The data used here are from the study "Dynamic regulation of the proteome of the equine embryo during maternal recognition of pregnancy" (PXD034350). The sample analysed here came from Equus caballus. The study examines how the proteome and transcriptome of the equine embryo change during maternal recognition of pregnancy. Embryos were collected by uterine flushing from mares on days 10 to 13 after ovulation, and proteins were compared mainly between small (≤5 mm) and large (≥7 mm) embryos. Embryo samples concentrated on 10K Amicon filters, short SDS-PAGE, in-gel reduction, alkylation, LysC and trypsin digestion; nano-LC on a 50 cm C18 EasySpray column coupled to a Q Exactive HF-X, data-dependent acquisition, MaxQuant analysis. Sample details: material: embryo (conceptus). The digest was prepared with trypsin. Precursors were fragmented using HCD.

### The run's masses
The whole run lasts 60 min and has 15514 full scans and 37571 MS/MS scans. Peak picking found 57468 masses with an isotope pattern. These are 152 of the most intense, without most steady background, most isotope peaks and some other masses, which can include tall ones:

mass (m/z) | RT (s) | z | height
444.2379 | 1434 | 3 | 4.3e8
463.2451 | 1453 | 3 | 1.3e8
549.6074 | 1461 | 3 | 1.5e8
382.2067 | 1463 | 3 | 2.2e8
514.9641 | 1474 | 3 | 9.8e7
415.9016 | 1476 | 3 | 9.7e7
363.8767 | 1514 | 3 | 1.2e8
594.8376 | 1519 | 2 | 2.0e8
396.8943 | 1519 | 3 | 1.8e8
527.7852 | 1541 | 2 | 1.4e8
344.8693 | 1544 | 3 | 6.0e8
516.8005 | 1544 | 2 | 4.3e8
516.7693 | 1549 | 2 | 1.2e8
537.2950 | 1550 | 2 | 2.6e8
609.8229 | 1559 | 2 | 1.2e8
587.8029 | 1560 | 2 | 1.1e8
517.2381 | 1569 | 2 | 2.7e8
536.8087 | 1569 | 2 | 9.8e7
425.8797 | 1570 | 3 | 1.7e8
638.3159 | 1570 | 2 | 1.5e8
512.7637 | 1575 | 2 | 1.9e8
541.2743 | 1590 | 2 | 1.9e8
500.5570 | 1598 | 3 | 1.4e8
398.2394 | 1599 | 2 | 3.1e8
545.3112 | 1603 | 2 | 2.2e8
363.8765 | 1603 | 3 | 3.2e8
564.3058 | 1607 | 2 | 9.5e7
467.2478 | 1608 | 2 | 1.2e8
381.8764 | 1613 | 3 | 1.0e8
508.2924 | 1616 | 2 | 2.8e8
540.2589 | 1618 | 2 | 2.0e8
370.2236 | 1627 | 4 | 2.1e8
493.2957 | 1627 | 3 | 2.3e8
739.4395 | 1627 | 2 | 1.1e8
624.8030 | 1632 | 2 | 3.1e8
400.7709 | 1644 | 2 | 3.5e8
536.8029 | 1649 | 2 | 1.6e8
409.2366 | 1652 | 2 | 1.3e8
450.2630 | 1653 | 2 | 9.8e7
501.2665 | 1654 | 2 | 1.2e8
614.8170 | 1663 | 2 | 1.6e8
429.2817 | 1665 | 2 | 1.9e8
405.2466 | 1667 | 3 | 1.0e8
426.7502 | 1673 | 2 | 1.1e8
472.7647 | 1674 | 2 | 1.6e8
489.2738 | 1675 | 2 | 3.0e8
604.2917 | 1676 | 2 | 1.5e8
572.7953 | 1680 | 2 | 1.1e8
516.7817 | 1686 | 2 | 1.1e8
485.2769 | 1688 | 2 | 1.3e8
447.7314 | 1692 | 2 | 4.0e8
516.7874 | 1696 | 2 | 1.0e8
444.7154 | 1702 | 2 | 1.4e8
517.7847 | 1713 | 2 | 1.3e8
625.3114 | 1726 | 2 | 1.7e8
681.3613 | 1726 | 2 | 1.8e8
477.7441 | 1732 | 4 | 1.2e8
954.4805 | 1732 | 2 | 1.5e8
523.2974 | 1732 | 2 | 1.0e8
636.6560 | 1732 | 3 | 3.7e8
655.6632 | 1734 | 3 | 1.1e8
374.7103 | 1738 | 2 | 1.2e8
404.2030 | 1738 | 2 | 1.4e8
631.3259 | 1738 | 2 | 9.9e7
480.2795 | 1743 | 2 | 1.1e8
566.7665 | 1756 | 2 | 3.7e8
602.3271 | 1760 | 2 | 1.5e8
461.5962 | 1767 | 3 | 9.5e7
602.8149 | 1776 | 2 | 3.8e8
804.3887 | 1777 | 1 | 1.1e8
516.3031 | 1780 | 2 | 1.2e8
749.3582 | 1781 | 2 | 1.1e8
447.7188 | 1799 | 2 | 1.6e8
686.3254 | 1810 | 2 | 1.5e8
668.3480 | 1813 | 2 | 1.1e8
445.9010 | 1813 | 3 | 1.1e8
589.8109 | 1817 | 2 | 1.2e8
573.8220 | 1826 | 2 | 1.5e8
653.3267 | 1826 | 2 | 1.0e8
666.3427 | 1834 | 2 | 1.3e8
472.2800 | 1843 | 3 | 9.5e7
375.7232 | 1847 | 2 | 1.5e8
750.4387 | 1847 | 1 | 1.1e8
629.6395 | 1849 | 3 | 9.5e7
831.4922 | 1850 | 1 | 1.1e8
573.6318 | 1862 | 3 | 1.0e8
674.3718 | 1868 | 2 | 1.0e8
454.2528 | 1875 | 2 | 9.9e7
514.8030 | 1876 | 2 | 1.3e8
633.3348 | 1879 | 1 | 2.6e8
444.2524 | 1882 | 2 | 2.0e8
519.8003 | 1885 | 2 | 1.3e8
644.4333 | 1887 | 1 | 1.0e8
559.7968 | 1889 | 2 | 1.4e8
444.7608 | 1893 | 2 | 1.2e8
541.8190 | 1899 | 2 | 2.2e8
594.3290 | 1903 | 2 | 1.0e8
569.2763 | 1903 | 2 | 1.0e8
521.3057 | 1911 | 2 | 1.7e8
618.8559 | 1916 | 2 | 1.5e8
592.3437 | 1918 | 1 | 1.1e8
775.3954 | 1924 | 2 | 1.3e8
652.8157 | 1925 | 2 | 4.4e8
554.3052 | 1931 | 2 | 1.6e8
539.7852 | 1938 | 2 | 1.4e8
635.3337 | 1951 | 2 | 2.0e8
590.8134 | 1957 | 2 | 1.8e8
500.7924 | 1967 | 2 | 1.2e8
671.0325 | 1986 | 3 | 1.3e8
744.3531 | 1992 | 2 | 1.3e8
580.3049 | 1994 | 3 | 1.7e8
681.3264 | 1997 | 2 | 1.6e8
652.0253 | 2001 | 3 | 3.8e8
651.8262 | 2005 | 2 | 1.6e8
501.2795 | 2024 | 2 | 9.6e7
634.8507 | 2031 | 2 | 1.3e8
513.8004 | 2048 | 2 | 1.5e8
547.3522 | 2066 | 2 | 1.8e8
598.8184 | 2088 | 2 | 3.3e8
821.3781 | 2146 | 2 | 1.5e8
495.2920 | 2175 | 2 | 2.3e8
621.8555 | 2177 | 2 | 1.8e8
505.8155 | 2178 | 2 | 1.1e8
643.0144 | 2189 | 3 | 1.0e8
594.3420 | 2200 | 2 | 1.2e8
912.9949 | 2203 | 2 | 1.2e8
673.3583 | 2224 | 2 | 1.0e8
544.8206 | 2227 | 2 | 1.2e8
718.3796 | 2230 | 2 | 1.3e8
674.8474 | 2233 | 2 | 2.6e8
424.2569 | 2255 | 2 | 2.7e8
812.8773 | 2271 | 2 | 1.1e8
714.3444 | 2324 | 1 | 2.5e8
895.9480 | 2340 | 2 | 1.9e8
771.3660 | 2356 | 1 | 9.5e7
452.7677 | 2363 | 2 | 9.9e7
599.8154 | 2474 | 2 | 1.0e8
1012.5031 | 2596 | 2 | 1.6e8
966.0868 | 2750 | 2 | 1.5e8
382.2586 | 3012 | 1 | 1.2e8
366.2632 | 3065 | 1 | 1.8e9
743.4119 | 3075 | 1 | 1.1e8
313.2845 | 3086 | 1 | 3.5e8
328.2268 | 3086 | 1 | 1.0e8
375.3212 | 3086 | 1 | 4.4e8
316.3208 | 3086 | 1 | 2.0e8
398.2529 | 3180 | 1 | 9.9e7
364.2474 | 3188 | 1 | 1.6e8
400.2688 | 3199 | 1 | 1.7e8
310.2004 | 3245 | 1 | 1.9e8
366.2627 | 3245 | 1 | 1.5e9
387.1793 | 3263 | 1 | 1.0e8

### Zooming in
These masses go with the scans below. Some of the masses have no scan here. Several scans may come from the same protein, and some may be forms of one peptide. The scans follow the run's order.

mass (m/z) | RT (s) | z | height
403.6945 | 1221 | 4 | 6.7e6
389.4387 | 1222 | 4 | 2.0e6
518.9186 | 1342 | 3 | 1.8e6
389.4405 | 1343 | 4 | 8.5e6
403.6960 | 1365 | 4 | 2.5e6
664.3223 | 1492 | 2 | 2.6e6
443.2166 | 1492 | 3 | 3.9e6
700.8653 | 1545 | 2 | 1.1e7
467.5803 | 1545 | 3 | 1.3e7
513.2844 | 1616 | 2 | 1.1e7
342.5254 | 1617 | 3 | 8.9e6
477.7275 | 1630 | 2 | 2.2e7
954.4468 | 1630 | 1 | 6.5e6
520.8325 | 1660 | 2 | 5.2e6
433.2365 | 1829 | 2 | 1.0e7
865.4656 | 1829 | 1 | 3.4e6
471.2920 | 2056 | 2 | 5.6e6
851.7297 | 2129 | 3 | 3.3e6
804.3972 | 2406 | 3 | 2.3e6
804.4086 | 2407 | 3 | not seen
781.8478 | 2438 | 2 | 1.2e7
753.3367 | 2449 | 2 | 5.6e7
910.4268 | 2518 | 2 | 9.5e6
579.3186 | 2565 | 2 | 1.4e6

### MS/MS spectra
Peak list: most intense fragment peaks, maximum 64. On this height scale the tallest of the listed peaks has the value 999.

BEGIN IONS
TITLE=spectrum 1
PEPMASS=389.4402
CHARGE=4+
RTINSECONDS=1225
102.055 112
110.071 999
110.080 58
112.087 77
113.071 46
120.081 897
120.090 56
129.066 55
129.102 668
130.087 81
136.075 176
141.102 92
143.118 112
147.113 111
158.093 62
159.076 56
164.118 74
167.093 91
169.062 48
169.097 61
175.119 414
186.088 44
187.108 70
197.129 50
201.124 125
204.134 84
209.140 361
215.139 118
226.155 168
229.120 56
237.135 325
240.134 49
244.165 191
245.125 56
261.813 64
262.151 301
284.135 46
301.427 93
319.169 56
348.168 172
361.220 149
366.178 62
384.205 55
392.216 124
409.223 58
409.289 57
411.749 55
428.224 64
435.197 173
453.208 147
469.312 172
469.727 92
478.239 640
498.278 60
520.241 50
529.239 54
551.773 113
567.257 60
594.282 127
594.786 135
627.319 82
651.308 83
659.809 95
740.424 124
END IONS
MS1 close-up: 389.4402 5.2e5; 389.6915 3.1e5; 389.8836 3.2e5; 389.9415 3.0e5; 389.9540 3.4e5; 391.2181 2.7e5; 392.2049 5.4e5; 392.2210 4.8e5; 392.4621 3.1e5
Annotated peaks:
102.055: E immonium
110.071: H immonium
112.087: R-NH3 immonium
120.081: F immonium
158.093: y1-NH3+
169.097: int. VS-H2O
175.119: y1+
187.108: int. VS
201.124: int. VE-CO
209.140: a2+
229.120: int. VE
237.135: b2+
245.125: y2-NH3+
261.813: y6+++
262.151: y2+
348.168: b3-H2O+
361.220: y3+
366.178: b3+
392.216: y6++
435.197: b4-H2O+
453.208: b4+
469.727: y8-NH3++
478.239: y8++
498.278: y4+
529.239: b9++
551.773: y9++
627.319: y5+
659.809: y11++
Interpretation: HVESFGDREHVSR - confident, 99%
Protein: LDL receptor related protein associated protein 1 (LRPAP1, F7C9H8)

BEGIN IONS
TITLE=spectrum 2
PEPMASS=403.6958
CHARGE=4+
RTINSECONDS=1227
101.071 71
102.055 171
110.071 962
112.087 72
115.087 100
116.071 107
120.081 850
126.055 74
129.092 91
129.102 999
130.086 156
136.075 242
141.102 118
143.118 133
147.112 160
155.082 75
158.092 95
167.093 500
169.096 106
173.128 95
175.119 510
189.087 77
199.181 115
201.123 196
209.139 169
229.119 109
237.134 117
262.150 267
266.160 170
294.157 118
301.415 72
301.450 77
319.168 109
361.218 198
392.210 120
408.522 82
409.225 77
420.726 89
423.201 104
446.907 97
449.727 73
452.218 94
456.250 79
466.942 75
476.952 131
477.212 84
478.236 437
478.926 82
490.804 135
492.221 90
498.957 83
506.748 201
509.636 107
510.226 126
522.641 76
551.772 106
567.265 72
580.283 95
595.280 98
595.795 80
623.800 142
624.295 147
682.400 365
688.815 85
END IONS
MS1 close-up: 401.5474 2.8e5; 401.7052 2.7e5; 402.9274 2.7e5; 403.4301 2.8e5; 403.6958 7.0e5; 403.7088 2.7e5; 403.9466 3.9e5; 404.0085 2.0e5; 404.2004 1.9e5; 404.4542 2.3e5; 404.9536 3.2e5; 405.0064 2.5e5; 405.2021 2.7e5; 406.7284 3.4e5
Annotated peaks:
102.055: E immonium
110.071: H immonium
112.087: R-NH3 immonium
120.081: F immonium
158.092: y1-NH3+
167.093: a1+
175.119: y1+
201.123: int. VE-CO
209.139: int. HV-CO
229.119: int. VE
237.134: int. HV
262.150: y2+
266.160: a2+
294.157: b2+
319.168: y8+++
361.218: y3+
392.210: y6++
423.201: b3+
449.727: y7++
478.236: y8++
492.221: b4-H2O+
510.226: b4+
551.772: y9++
595.280: y10++
Interpretation: (cam)-HVESFGDREHVSR - tentative, 40%; or H(cam)VESFGDREHVSR - doubtful, 20%; or HVE(cam)SFGDREHVSR - doubtful, 15%
The peaks do not settle the modification site.
Protein: LDL receptor related protein associated protein 1 (LRPAP1, F7C9H8), if the peptide is right

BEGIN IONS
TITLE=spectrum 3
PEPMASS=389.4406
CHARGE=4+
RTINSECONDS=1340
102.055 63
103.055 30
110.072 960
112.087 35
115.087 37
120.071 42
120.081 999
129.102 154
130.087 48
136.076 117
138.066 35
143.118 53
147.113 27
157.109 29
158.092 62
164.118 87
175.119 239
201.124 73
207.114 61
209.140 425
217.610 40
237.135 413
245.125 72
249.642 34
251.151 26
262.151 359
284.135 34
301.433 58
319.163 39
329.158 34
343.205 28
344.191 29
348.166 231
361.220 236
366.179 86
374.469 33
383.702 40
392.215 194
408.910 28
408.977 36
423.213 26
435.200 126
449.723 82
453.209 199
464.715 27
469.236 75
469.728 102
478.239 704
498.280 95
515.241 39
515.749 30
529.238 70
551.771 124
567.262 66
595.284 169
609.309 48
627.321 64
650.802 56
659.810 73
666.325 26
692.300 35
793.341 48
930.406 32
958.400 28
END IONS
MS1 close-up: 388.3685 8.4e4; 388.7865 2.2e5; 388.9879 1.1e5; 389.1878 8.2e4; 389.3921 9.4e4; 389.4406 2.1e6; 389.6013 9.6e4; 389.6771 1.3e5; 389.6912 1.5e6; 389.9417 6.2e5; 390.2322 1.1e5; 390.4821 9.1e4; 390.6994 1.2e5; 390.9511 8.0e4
The same precursor as scan 1, but 2 min later. Shared peaks include scan 1's y2+, y3+, y4+, y5+, y6++, y8++, y9++ and y11++.
Annotated peaks:
102.055: E immonium
110.072: H immonium
112.087: R-NH3 immonium
120.081: F immonium
157.109: y1-H2O+
158.092: y1-NH3+
175.119: y1+
209.140: a2+
237.135: b2+
245.125: y2-NH3+
249.642: y4++
262.151: y2+
319.163: y8+++
329.158: int. GDR
343.205: y3-H2O+
344.191: y3-NH3+
348.166: b3-H2O+
361.220: y3+
366.179: b3+
383.702: y6-NH3++
392.215: y6++
423.213: int. REH
435.200: b4-H2O+
449.723: y7++
453.209: b4+
464.715: b8++
469.236: y8-H2O++
469.728: y8-NH3++
478.239: y8++
498.280: y4+
529.238: b9++
551.771: y9++
595.284: y10++
609.309: y5-H2O+
627.321: y5+
650.802: y11-H2O++
659.810: y11++
Interpretation: HVESFGDREHVSR - confident, 99%
Protein: LDL receptor related protein associated protein 1 (LRPAP1, F7C9H8)

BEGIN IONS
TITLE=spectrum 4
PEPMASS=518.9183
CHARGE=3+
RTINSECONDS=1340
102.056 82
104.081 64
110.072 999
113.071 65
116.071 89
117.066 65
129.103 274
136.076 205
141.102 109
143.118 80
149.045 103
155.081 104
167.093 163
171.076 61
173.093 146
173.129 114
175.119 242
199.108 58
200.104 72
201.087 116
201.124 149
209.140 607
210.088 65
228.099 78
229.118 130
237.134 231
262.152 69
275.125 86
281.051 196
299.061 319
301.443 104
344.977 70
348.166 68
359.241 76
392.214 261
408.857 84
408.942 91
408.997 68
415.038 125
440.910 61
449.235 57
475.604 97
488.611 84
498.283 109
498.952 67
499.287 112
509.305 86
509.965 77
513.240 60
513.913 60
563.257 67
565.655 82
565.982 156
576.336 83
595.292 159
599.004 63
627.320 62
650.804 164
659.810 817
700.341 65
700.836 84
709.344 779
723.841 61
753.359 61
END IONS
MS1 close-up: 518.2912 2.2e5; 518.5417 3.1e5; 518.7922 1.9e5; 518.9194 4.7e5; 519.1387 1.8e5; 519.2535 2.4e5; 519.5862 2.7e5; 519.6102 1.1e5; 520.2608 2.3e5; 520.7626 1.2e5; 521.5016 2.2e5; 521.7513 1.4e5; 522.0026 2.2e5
Same neutral mass as scan 3, in a different charge state and at about the same time. Shared peaks include scan 3's b2+, y1+, y2+, y4+, y5+, y6++, y10++ and y11++.
Annotated peaks:
102.056: E immonium
110.072: H immonium
175.119: y1+
201.124: int. VE-CO
209.140: a2+
229.118: int. VE
237.134: b2+
262.152: y2+
348.166: b3-H2O+
392.214: y6++
498.283: y4+
513.240: precursor-NH3+++
595.292: y10++
627.320: y5+
650.804: y11-H2O++
659.810: y11++
700.341: y12-H2O++
700.836: y12-NH3++
709.344: y12++
Interpretation: HVESFGDREHVSR - confident, 99%
Protein: LDL receptor related protein associated protein 1 (LRPAP1, F7C9H8)

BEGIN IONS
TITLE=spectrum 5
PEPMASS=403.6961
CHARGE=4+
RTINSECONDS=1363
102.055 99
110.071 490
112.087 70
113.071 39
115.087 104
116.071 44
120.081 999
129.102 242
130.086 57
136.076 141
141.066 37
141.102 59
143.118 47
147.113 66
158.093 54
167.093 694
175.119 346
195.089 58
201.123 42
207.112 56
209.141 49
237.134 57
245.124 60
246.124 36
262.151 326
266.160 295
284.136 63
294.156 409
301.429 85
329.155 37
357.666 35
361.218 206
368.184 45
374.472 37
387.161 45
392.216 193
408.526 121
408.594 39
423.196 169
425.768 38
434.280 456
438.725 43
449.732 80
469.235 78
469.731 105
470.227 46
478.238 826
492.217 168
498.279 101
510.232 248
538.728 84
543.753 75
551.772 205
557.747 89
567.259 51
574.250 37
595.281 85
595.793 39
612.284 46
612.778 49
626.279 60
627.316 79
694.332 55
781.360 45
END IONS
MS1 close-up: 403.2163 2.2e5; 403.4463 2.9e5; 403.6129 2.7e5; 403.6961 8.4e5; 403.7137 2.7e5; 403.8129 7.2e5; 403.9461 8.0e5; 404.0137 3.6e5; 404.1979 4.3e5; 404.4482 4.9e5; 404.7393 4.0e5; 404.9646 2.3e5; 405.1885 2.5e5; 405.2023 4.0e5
Relative to scan 3, the neutral mass is about 57.02 Da heavier. Shared peaks include that scan's y3+, y4+, y5+, y6++, y7++, y8++, y9++ and y10++. Moved by the same mass, divided by the ion's charge: scan 3's b2+ to 294.156, b3+ to 423.196, b4+ to 510.232, b9++ to 557.747.
Annotated peaks:
102.055: E immonium
110.071: H immonium
112.087: R-NH3 immonium
120.081: F immonium
158.093: y1-NH3+
167.093: a1+
175.119: y1+
209.141: int. HV-CO
237.134: int. HV
245.124: y2-NH3+
262.151: y2+
266.160: a2+
294.156: b2+
329.155: b5++
357.666: b6++
361.218: y3+
368.184: y9+++
392.216: y6++
423.196: b3+
449.732: y7++
469.235: y8-H2O++
469.731: y8-NH3++
478.238: y8++
492.217: b4-H2O+
498.279: y4+
510.232: b4+
551.772: y9++
557.747: b9++
595.281: y10++
626.279: b10++
627.316: y5+
Interpretation: H(cam)VESFGDREHVSR - tentative, 60%; or (cam)-HVESFGDREHVSR - doubtful, 25%; or HVE(cam)SFGDREHVSR - doubtful, 5%
The peaks do not settle the modification site.
Protein: LDL receptor related protein associated protein 1 (LRPAP1, F7C9H8)

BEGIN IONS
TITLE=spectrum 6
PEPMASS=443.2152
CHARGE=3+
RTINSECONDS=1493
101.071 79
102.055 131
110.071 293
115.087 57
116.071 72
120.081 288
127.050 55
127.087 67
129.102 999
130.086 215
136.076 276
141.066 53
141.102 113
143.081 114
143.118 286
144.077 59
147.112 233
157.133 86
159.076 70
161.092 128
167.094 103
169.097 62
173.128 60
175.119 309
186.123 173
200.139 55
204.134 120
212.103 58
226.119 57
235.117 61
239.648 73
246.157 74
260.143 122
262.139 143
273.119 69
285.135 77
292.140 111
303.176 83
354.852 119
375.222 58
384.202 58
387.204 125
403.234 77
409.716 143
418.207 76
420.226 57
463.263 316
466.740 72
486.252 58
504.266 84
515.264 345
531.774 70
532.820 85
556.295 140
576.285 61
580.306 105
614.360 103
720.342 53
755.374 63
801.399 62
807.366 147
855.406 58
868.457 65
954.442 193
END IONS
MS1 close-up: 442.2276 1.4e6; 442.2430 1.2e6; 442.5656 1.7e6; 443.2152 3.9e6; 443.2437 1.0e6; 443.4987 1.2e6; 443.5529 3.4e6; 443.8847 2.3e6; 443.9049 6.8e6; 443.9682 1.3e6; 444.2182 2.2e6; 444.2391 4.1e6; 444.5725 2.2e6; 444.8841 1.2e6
Annotated peaks:
102.055: E immonium
120.081: F immonium
129.102: y1-H2O+
130.086: y1-NH3+
147.112: y1+
161.092: a2+
262.139: y2+
375.222: y3+
486.252: y4-H2O+
504.266: y4+
720.342: y6+
807.366: y7+
954.442: y8+
Interpretation: TSGKFSSEELDK - confident, 98%
Protein: LDL receptor related protein associated protein 1 (LRPAP1, F7C9H8)

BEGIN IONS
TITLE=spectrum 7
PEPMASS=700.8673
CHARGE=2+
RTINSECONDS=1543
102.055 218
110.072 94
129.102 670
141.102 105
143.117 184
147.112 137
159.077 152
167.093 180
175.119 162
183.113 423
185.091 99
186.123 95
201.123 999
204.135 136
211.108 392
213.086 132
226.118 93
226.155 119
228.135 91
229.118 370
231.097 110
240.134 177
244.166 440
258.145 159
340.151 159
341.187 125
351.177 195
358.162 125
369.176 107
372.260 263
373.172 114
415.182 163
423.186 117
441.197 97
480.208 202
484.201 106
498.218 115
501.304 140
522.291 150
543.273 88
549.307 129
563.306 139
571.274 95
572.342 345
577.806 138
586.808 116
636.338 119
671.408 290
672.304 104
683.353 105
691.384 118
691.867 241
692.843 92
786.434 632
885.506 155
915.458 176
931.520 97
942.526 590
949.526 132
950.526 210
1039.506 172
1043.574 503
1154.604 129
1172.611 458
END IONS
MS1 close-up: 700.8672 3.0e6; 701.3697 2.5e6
Annotated peaks:
102.055: a1+
129.102: y1-H2O+
147.112: y1+
159.077: int. TG
201.123: a2+
211.108: b2-H2O+
213.086: int. ET-H2O
226.155: y2-H2O+
229.118: b2+
231.097: int. ET
240.134: int. EK-H2O
244.166: y2+
258.145: int. EK
340.151: b3-H2O+
358.162: b3+
372.260: y3+
373.172: int. TGVD
415.182: int. DVAE
441.197: b4-H2O+
498.218: b5-H2O+
501.304: y4+
522.291: y10++
572.342: y5+
577.806: y11-H2O++
586.808: y11++
636.338: y12++
671.408: y6+
691.867: precursor-H2O++
786.434: y7+
885.506: y8+
942.526: y9+
1043.574: y10+
1154.604: y11-H2O+
1172.611: y11+
Interpretation: EVETGVDVAEKPK - confident, 99%
Protein: Monocarboxylate transporter 1 (SLC16A1, A0A3Q2HUY7)

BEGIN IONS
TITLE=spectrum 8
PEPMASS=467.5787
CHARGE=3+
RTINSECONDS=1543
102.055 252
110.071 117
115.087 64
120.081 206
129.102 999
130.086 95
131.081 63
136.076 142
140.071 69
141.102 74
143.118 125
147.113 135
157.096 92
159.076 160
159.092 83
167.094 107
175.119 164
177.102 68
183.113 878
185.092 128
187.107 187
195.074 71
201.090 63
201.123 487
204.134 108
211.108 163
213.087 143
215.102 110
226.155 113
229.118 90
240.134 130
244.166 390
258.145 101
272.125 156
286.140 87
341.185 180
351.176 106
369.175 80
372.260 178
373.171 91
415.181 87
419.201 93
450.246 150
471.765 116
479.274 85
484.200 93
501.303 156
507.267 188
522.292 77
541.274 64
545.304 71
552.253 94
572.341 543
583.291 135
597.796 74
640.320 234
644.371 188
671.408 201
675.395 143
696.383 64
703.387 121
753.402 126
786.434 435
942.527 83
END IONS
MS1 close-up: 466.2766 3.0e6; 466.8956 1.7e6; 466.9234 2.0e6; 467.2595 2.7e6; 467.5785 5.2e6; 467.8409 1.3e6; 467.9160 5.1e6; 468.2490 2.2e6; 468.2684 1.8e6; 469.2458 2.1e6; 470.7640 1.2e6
Same neutral mass as scan 7, at another charge and at about the same time. Recurring here: that scan's y2+, y3+, y4+, y5+, y6+, y7+, y9+ and y10++.
Annotated peaks:
102.055: a1+
129.102: y1-H2O+
130.086: y1-NH3+
147.113: y1+
201.123: a2+
211.108: b2-H2O+
226.155: y2-H2O+
229.118: b2+
240.134: int. TGV-H2O
244.166: y2+
258.145: int. TGV
272.125: int. GVD
286.140: int. DVA
372.260: y3+
373.171: int. TGVD
415.181: int. DVAE
471.765: y9++
501.303: y4+
522.292: y10++
572.341: y5+
671.408: y6+
786.434: y7+
942.527: y9+
Interpretation: EVETGVDVAEKPK - confident, 99%
Protein: Monocarboxylate transporter 1 (SLC16A1, A0A3Q2HUY7)

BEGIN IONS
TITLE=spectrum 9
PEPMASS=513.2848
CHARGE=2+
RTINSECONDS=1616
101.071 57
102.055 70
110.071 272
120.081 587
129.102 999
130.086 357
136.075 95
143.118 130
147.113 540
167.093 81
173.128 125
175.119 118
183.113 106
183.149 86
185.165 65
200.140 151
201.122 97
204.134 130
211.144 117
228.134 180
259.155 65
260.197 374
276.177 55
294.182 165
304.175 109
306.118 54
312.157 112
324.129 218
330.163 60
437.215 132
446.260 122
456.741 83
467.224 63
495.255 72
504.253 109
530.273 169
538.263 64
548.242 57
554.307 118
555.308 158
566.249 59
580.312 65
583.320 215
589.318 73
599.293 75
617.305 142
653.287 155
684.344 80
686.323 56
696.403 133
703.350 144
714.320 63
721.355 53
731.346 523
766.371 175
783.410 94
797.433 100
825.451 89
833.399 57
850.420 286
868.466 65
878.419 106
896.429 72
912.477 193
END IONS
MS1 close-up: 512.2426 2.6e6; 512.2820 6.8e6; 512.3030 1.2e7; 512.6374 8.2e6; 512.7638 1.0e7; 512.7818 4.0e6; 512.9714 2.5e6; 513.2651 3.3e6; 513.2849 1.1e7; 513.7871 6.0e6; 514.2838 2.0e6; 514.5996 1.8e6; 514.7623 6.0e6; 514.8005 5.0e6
Annotated peaks:
102.055: E immonium
110.071: H immonium
129.102: y1-H2O+
130.086: y1-NH3+
147.113: y1+
173.128: a2+
183.113: b2-H2O+
201.122: b2+
260.197: y2+
312.157: b3-H2O+
324.129: int. HAD
330.163: b3+
437.215: int. LHAD
446.260: y4+
456.741: y8++
467.224: int. SELH
580.312: b5+
583.320: y5+
696.403: y6+
766.371: b7+
825.451: y7+
912.477: y8+
Interpretation: LSELHADLK - confident, 99%
Protein: LDL receptor related protein associated protein 1 (LRPAP1, F7C9H8)
Apparently also in the isolation window: RFPESNFK, charge 2, m/z 512.76; its peaks: y2+ 294.182, b2+ 304.175, y4+ 495.255, b4+ 530.273, b5+ 617.305, y6+ 721.355, b6+ 731.346, b7+ 878.419

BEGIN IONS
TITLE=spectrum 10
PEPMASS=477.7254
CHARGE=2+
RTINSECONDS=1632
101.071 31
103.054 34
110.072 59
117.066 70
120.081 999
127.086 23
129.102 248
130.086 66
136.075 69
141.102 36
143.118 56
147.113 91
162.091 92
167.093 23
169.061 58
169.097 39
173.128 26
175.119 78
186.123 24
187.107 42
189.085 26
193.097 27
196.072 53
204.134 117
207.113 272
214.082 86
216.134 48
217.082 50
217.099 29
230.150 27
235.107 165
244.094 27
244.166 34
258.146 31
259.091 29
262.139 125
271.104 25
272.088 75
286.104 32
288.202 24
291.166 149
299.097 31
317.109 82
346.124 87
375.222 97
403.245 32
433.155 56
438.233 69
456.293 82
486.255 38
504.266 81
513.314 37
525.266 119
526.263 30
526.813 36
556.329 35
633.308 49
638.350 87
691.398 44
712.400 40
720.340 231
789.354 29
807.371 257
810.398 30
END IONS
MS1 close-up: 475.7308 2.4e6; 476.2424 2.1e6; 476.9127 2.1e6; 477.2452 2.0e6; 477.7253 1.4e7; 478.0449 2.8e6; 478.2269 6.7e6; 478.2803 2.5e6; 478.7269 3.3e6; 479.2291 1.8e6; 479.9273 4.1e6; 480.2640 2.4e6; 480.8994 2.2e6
Against scan 6, the neutral mass is about 373.19 Da lighter. The peaks in common include that scan's y1+, y2+, y3+, y4+, y6+ and y7+.
Annotated peaks:
120.081: F immonium
129.102: y1-H2O+
130.086: y1-NH3+
147.113: y1+
189.085: int. SE-CO
207.113: a2+
217.082: int. SE
217.099: b2-H2O+
235.107: b2+
259.091: int. EE
262.139: y2+
346.124: int. SEE
375.222: y3+
433.155: int. SSEE
486.255: y4-H2O+
504.266: y4+
633.308: y5+
720.340: y6+
789.354: y7-H2O+
807.371: y7+
Interpretation: FSSEELDK - confident, 99%
Protein: LDL receptor related protein associated protein 1 (LRPAP1, F7C9H8)

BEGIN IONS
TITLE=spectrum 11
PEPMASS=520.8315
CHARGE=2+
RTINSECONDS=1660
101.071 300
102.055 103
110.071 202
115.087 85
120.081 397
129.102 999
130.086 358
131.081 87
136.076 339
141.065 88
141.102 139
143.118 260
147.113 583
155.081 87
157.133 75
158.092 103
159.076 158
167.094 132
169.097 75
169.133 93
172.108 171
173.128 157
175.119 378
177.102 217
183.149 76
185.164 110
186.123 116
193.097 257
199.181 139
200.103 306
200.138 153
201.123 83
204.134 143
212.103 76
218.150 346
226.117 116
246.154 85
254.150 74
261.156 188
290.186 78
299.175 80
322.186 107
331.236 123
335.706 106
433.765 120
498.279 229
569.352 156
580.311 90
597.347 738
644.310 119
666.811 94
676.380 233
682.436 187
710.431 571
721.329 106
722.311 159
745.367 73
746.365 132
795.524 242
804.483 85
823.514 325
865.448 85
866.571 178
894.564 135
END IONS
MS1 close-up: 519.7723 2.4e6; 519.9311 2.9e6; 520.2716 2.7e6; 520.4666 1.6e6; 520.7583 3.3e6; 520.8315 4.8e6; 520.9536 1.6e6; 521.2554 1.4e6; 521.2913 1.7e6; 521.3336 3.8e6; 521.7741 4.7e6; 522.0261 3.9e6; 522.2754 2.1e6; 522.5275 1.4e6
Annotated peaks:
129.102: y1-H2O+
130.086: y1-NH3+
147.113: y1+
200.138: y2-H2O+
201.123: y2-NH3+
218.150: y2+
299.175: b5++
331.236: y3+
498.279: b4+
569.352: a5+
597.347: b5+
682.436: a6+
710.431: b6+
795.524: a7+
823.514: b7+
Interpretation: RNLNVILAK - confident, 99%
Protein: LDL receptor related protein associated protein 1 (LRPAP1, F7C9H8)

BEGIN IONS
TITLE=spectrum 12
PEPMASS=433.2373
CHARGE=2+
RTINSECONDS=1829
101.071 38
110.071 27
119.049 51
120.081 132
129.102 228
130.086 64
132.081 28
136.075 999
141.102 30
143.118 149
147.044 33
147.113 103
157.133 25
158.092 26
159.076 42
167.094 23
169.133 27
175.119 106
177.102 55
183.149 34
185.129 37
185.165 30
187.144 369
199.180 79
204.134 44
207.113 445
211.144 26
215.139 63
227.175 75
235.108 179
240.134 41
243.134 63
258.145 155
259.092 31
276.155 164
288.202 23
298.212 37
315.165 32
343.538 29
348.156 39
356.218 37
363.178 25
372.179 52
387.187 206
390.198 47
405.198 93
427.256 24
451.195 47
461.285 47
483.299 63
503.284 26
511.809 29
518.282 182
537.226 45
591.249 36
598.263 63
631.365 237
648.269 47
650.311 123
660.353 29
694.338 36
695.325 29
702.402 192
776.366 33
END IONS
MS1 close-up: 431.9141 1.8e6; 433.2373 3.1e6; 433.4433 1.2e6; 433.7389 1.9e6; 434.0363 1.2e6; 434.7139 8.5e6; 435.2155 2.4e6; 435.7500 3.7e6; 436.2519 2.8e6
Annotated peaks:
129.102: y1-H2O+
130.086: y1-NH3+
136.075: Y immonium
147.113: y1+
157.133: int. AL-CO
185.129: int. AL
199.180: int. LL-CO
207.113: a2+
215.139: int. LE-CO
227.175: int. LL
235.108: b2+
243.134: int. LE
258.145: y2-H2O+
259.092: int. EE
276.155: y2+
298.212: int. ALL
356.218: int. LLE
372.179: int. LEE
387.187: y3-H2O+
405.198: y3+
427.256: int. ALLE
518.282: y4+
631.365: y5+
702.402: y6+
Interpretation: YALLEEK - confident, 99%
Protein: LDL receptor related protein associated protein 1 (LRPAP1, F7C9H8)

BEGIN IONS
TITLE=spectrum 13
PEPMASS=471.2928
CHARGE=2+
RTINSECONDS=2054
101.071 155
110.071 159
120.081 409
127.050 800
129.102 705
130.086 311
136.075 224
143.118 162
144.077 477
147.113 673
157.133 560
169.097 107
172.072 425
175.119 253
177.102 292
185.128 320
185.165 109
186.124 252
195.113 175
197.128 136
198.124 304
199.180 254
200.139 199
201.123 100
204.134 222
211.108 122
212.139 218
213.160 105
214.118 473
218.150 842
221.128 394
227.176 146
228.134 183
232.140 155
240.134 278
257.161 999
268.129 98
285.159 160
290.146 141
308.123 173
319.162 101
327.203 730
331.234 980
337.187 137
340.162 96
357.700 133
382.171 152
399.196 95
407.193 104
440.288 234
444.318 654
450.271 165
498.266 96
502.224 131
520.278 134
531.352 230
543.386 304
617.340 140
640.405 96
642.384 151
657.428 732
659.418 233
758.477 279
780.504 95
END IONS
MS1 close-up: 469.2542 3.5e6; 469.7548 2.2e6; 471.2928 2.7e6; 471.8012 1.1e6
Compared with scan 11, this peptide measures about 99.08 Da lighter. The peaks in common include that scan's y1+, y2+ and y3+. Moved by the same mass: scan 11's b4+ to 399.196 (b3+ here), b5+ to 498.266 (b4+ here).
Annotated peaks:
129.102: y1-H2O+
130.086: y1-NH3+
144.077: a1+
147.113: y1+
172.072: b1+
200.139: y2-H2O+
201.123: y2-NH3+
218.150: y2+
257.161: a2+
268.129: b2-NH3+
285.159: b2+
327.203: int. LNV
331.234: y3+
382.171: b3-NH3+
399.196: b3+
440.288: int. LNVI
444.318: y4+
498.266: b4+
543.386: y5+
640.405: y6-NH3+
657.428: y6+
Interpretation: (cam)-NLNVILAK - fairly confident, 85%
Protein: LDL receptor related protein associated protein 1 (LRPAP1, F7C9H8)

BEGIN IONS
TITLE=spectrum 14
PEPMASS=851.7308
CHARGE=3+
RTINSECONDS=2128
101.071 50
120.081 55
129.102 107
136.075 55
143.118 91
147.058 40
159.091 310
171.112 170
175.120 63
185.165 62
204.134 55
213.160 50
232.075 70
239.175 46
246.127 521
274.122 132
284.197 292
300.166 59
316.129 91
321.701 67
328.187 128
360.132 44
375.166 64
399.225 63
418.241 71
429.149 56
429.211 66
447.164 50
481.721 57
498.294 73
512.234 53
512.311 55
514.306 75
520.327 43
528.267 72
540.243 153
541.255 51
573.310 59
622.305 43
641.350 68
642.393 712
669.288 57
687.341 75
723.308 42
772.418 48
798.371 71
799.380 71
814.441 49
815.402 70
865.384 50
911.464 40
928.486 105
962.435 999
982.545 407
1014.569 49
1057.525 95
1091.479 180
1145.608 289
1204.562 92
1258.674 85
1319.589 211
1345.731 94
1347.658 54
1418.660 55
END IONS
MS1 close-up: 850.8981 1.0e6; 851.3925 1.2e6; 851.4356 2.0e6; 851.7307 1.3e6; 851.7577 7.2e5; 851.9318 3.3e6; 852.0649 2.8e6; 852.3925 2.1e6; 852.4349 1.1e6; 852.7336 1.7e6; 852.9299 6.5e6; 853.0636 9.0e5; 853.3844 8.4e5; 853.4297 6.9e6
Annotated peaks:
120.081: F immonium
129.102: y1-H2O+
147.058: a1+
246.127: a2+
274.122: b2+
321.701: y5++
375.166: b3+
642.393: y5+
723.308: b6+
814.441: y7+
Interpretation: (carb)-MVTSNFLSDGAEEDSLGDPRLEK - doubtful, 35%
Protein: LDL receptor related protein associated protein 1 (LRPAP1, F7C9H8), if the peptide is right

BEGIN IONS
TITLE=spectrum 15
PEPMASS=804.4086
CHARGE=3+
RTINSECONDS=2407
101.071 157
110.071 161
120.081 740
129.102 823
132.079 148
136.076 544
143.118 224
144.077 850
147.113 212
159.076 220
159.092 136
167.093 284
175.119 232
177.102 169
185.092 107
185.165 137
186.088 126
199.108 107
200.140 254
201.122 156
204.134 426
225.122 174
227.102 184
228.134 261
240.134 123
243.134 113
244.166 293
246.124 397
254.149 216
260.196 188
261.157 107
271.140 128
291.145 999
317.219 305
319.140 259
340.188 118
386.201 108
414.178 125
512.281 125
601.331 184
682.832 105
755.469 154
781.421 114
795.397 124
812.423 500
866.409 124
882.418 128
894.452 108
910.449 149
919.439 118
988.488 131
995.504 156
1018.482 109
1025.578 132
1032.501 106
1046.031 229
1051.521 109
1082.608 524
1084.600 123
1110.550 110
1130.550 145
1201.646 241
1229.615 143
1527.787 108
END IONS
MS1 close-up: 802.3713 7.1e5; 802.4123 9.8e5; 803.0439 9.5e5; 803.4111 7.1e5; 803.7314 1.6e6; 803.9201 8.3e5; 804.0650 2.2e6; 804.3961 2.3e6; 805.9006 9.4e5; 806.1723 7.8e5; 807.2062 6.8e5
Annotated peaks:
110.071: H immonium
120.081: F immonium
129.102: y1-H2O+
147.113: y1+
159.076: b2+
244.166: a3+
254.149: b3-H2O+
260.196: y2+
386.201: b4+
512.281: y4+
812.423: y14++
1130.550: y9+
1229.615: y10+
Interpretation: ASLNPSDTPPSIVNEDFLHDLK with an M+2 precursor - fairly confident, 90%
Protein: Alkylglycerone-phosphate synthase (AGPS, A0A9L0TT61)

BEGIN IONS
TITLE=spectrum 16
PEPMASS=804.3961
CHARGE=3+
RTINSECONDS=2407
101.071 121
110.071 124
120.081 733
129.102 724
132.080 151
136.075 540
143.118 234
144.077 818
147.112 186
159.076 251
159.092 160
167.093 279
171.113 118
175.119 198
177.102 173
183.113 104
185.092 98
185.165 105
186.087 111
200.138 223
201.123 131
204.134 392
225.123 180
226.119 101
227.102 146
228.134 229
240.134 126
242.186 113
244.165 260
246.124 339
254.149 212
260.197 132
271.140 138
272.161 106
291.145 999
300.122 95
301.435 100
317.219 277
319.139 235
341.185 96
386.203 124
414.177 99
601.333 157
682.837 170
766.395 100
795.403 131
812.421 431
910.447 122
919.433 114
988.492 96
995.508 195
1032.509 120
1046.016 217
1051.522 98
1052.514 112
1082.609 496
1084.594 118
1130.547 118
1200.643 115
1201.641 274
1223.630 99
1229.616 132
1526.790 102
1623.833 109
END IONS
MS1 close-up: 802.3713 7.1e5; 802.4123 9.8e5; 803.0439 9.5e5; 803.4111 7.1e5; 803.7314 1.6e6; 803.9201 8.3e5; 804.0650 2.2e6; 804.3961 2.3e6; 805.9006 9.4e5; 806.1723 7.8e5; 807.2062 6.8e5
Annotated peaks:
110.071: H immonium
120.081: F immonium
129.102: y1-H2O+
147.112: y1+
159.076: b2+
242.186: y2-H2O+
244.165: a3+
254.149: b3-H2O+
260.197: y2+
272.161: b3+
812.421: y14++
1130.547: y9+
1229.616: y10+
1526.790: y13+
1623.833: y14+
Interpretation: ASLN(deam)PSDTPPSIVNEDFLHDLK with an M+1 precursor - tentative, 45%; or ASLNPSDTPPSIVNEDFLHDLK with an M+2 precursor - tentative, 45%
Either deamidation, or the instrument picked a heavier isotope.
Protein: Alkylglycerone-phosphate synthase (AGPS, A0A9L0TT61)

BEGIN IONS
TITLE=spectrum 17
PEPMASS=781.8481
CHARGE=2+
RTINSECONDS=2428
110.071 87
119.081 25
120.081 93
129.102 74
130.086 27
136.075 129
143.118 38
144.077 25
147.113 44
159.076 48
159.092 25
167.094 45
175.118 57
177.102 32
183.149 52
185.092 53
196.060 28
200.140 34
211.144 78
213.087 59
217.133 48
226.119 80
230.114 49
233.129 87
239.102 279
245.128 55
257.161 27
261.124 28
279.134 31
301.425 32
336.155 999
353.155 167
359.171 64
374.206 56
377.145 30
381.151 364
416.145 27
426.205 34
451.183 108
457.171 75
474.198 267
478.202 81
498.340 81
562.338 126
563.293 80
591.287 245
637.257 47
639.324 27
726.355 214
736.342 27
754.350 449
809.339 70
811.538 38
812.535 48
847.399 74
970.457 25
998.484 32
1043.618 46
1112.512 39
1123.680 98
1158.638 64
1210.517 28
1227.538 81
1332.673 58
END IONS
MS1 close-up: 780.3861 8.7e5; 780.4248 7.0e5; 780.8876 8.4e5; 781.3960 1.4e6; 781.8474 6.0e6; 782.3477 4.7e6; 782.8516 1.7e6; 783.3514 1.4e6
Annotated peaks: no assignments
Interpretation: none found

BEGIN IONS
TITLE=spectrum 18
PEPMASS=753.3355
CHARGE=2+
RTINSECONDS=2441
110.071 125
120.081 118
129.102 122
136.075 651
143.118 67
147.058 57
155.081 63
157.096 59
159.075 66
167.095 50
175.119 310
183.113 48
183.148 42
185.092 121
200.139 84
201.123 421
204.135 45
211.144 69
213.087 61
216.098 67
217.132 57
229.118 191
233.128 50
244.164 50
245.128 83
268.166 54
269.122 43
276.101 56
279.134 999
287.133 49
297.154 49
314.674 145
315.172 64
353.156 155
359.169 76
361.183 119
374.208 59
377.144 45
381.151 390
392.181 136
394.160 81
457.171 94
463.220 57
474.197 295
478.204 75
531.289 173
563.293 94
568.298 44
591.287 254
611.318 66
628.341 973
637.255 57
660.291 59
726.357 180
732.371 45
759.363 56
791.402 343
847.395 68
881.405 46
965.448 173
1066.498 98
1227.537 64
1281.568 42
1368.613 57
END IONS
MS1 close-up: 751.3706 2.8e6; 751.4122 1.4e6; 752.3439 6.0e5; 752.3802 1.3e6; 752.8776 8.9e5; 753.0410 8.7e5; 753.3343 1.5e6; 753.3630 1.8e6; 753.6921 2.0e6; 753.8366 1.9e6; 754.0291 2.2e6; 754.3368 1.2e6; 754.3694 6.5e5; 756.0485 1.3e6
Annotated peaks:
110.071: H immonium
120.081: F immonium
136.075: Y immonium
159.075: a2+
216.098: a3+
279.134: y2+
353.156: a4+
359.169: int. PFN
374.208: int. PLY
377.144: int. FND
381.151: b4+
394.160: y3+
474.197: int. PFND
478.204: b5+
563.293: a6+
591.287: b6+
637.255: y5-H2O+
732.371: int. PLYPFN
1227.537: b11+
Interpretation: DAGHPLYPFNDPY - fairly confident, 90%
Protein: Aldo-keto reductase family 1 member A1 (AKR1A1, K9K2L1)

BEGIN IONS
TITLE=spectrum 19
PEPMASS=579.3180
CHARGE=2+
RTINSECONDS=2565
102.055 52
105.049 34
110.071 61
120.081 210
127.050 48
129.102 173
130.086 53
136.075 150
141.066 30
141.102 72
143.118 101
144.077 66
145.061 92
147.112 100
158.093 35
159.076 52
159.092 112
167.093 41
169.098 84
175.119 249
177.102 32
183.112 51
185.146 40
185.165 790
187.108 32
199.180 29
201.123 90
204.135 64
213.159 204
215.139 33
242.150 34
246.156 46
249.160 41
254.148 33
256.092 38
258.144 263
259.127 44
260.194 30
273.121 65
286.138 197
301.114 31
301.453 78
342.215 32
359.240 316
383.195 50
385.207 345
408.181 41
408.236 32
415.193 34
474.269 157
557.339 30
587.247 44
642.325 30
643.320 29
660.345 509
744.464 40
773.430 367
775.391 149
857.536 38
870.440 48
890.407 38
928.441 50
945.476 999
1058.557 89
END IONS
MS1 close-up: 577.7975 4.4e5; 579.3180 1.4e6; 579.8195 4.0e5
Annotated peaks:
158.093: y1-NH3+
159.092: W immonium
175.119: y1+
185.165: a2+
213.159: b2+
246.156: y2+
258.144: int. ID(cam)-CO
286.138: int. ID(cam)
342.215: y3-NH3+
359.240: y3+
385.207: b3+
415.193: int. LWD
474.269: y4+
587.247: int. D(cam)LWD
643.320: y5-NH3+
660.345: y5+
773.430: y6+
945.476: y7+
1058.557: y8+
Interpretation: VID(cam)LWDLAR - fairly confident, 90%
Protein: LDL receptor related protein associated protein 1 (LRPAP1, F7C9H8)

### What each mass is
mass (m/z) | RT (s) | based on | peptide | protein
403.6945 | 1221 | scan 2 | (cam)-HVESFGDREHVSR (only a guess) | LRPAP1, if the peptide is right
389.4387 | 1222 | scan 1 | HVESFGDREHVSR | LRPAP1
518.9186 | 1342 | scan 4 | HVESFGDREHVSR | LRPAP1
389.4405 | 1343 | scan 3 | HVESFGDREHVSR | LRPAP1
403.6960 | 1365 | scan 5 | H(cam)VESFGDREHVSR (site uncertain) | LRPAP1
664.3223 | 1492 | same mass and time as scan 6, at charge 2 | TSGKFSSEELDK | LRPAP1
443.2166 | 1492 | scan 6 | TSGKFSSEELDK | LRPAP1
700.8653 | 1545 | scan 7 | EVETGVDVAEKPK | SLC16A1
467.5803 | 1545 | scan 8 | EVETGVDVAEKPK | SLC16A1
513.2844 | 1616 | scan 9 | LSELHADLK | LRPAP1
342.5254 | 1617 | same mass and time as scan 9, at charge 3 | LSELHADLK | LRPAP1
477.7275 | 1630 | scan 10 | FSSEELDK | LRPAP1
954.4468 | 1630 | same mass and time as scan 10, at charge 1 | FSSEELDK | LRPAP1
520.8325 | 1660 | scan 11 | RNLNVILAK | LRPAP1
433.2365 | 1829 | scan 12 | YALLEEK | LRPAP1
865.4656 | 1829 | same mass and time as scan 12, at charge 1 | YALLEEK | LRPAP1
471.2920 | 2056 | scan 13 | (cam)-NLNVILAK | LRPAP1
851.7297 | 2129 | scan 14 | (carb)-MVTSNFLSDGAEEDSLGDPRLEK (only a guess) | LRPAP1, if the peptide is right
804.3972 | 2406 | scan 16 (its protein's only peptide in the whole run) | ASLN(deam)PSDTPPSIVNEDFLHDLK with an M+1 precursor (uncertain) | AGPS (rests on one peptide)
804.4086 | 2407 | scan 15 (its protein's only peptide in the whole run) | ASLNPSDTPPSIVNEDFLHDLK with an M+2 precursor | AGPS (rests on one peptide)
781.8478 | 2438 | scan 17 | unknown | -
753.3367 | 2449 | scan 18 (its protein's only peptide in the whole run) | DAGHPLYPFNDPY | AKR1A1 (rests on one peptide)
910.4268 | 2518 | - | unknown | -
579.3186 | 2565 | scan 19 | VID(cam)LWDLAR | LRPAP1

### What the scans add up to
- Scans 1, 3, 4, 5, 6, 9, 10, 11, 12, 13 and 19: 8 peptides of LDL receptor related protein associated protein 1 (LRPAP1, F7C9H8). These scans cover residues 80-88, 117-125, 165-176, 262-270, 312-324 and 329-335 of its 362 residues. Scans 2 and 14 may belong here too.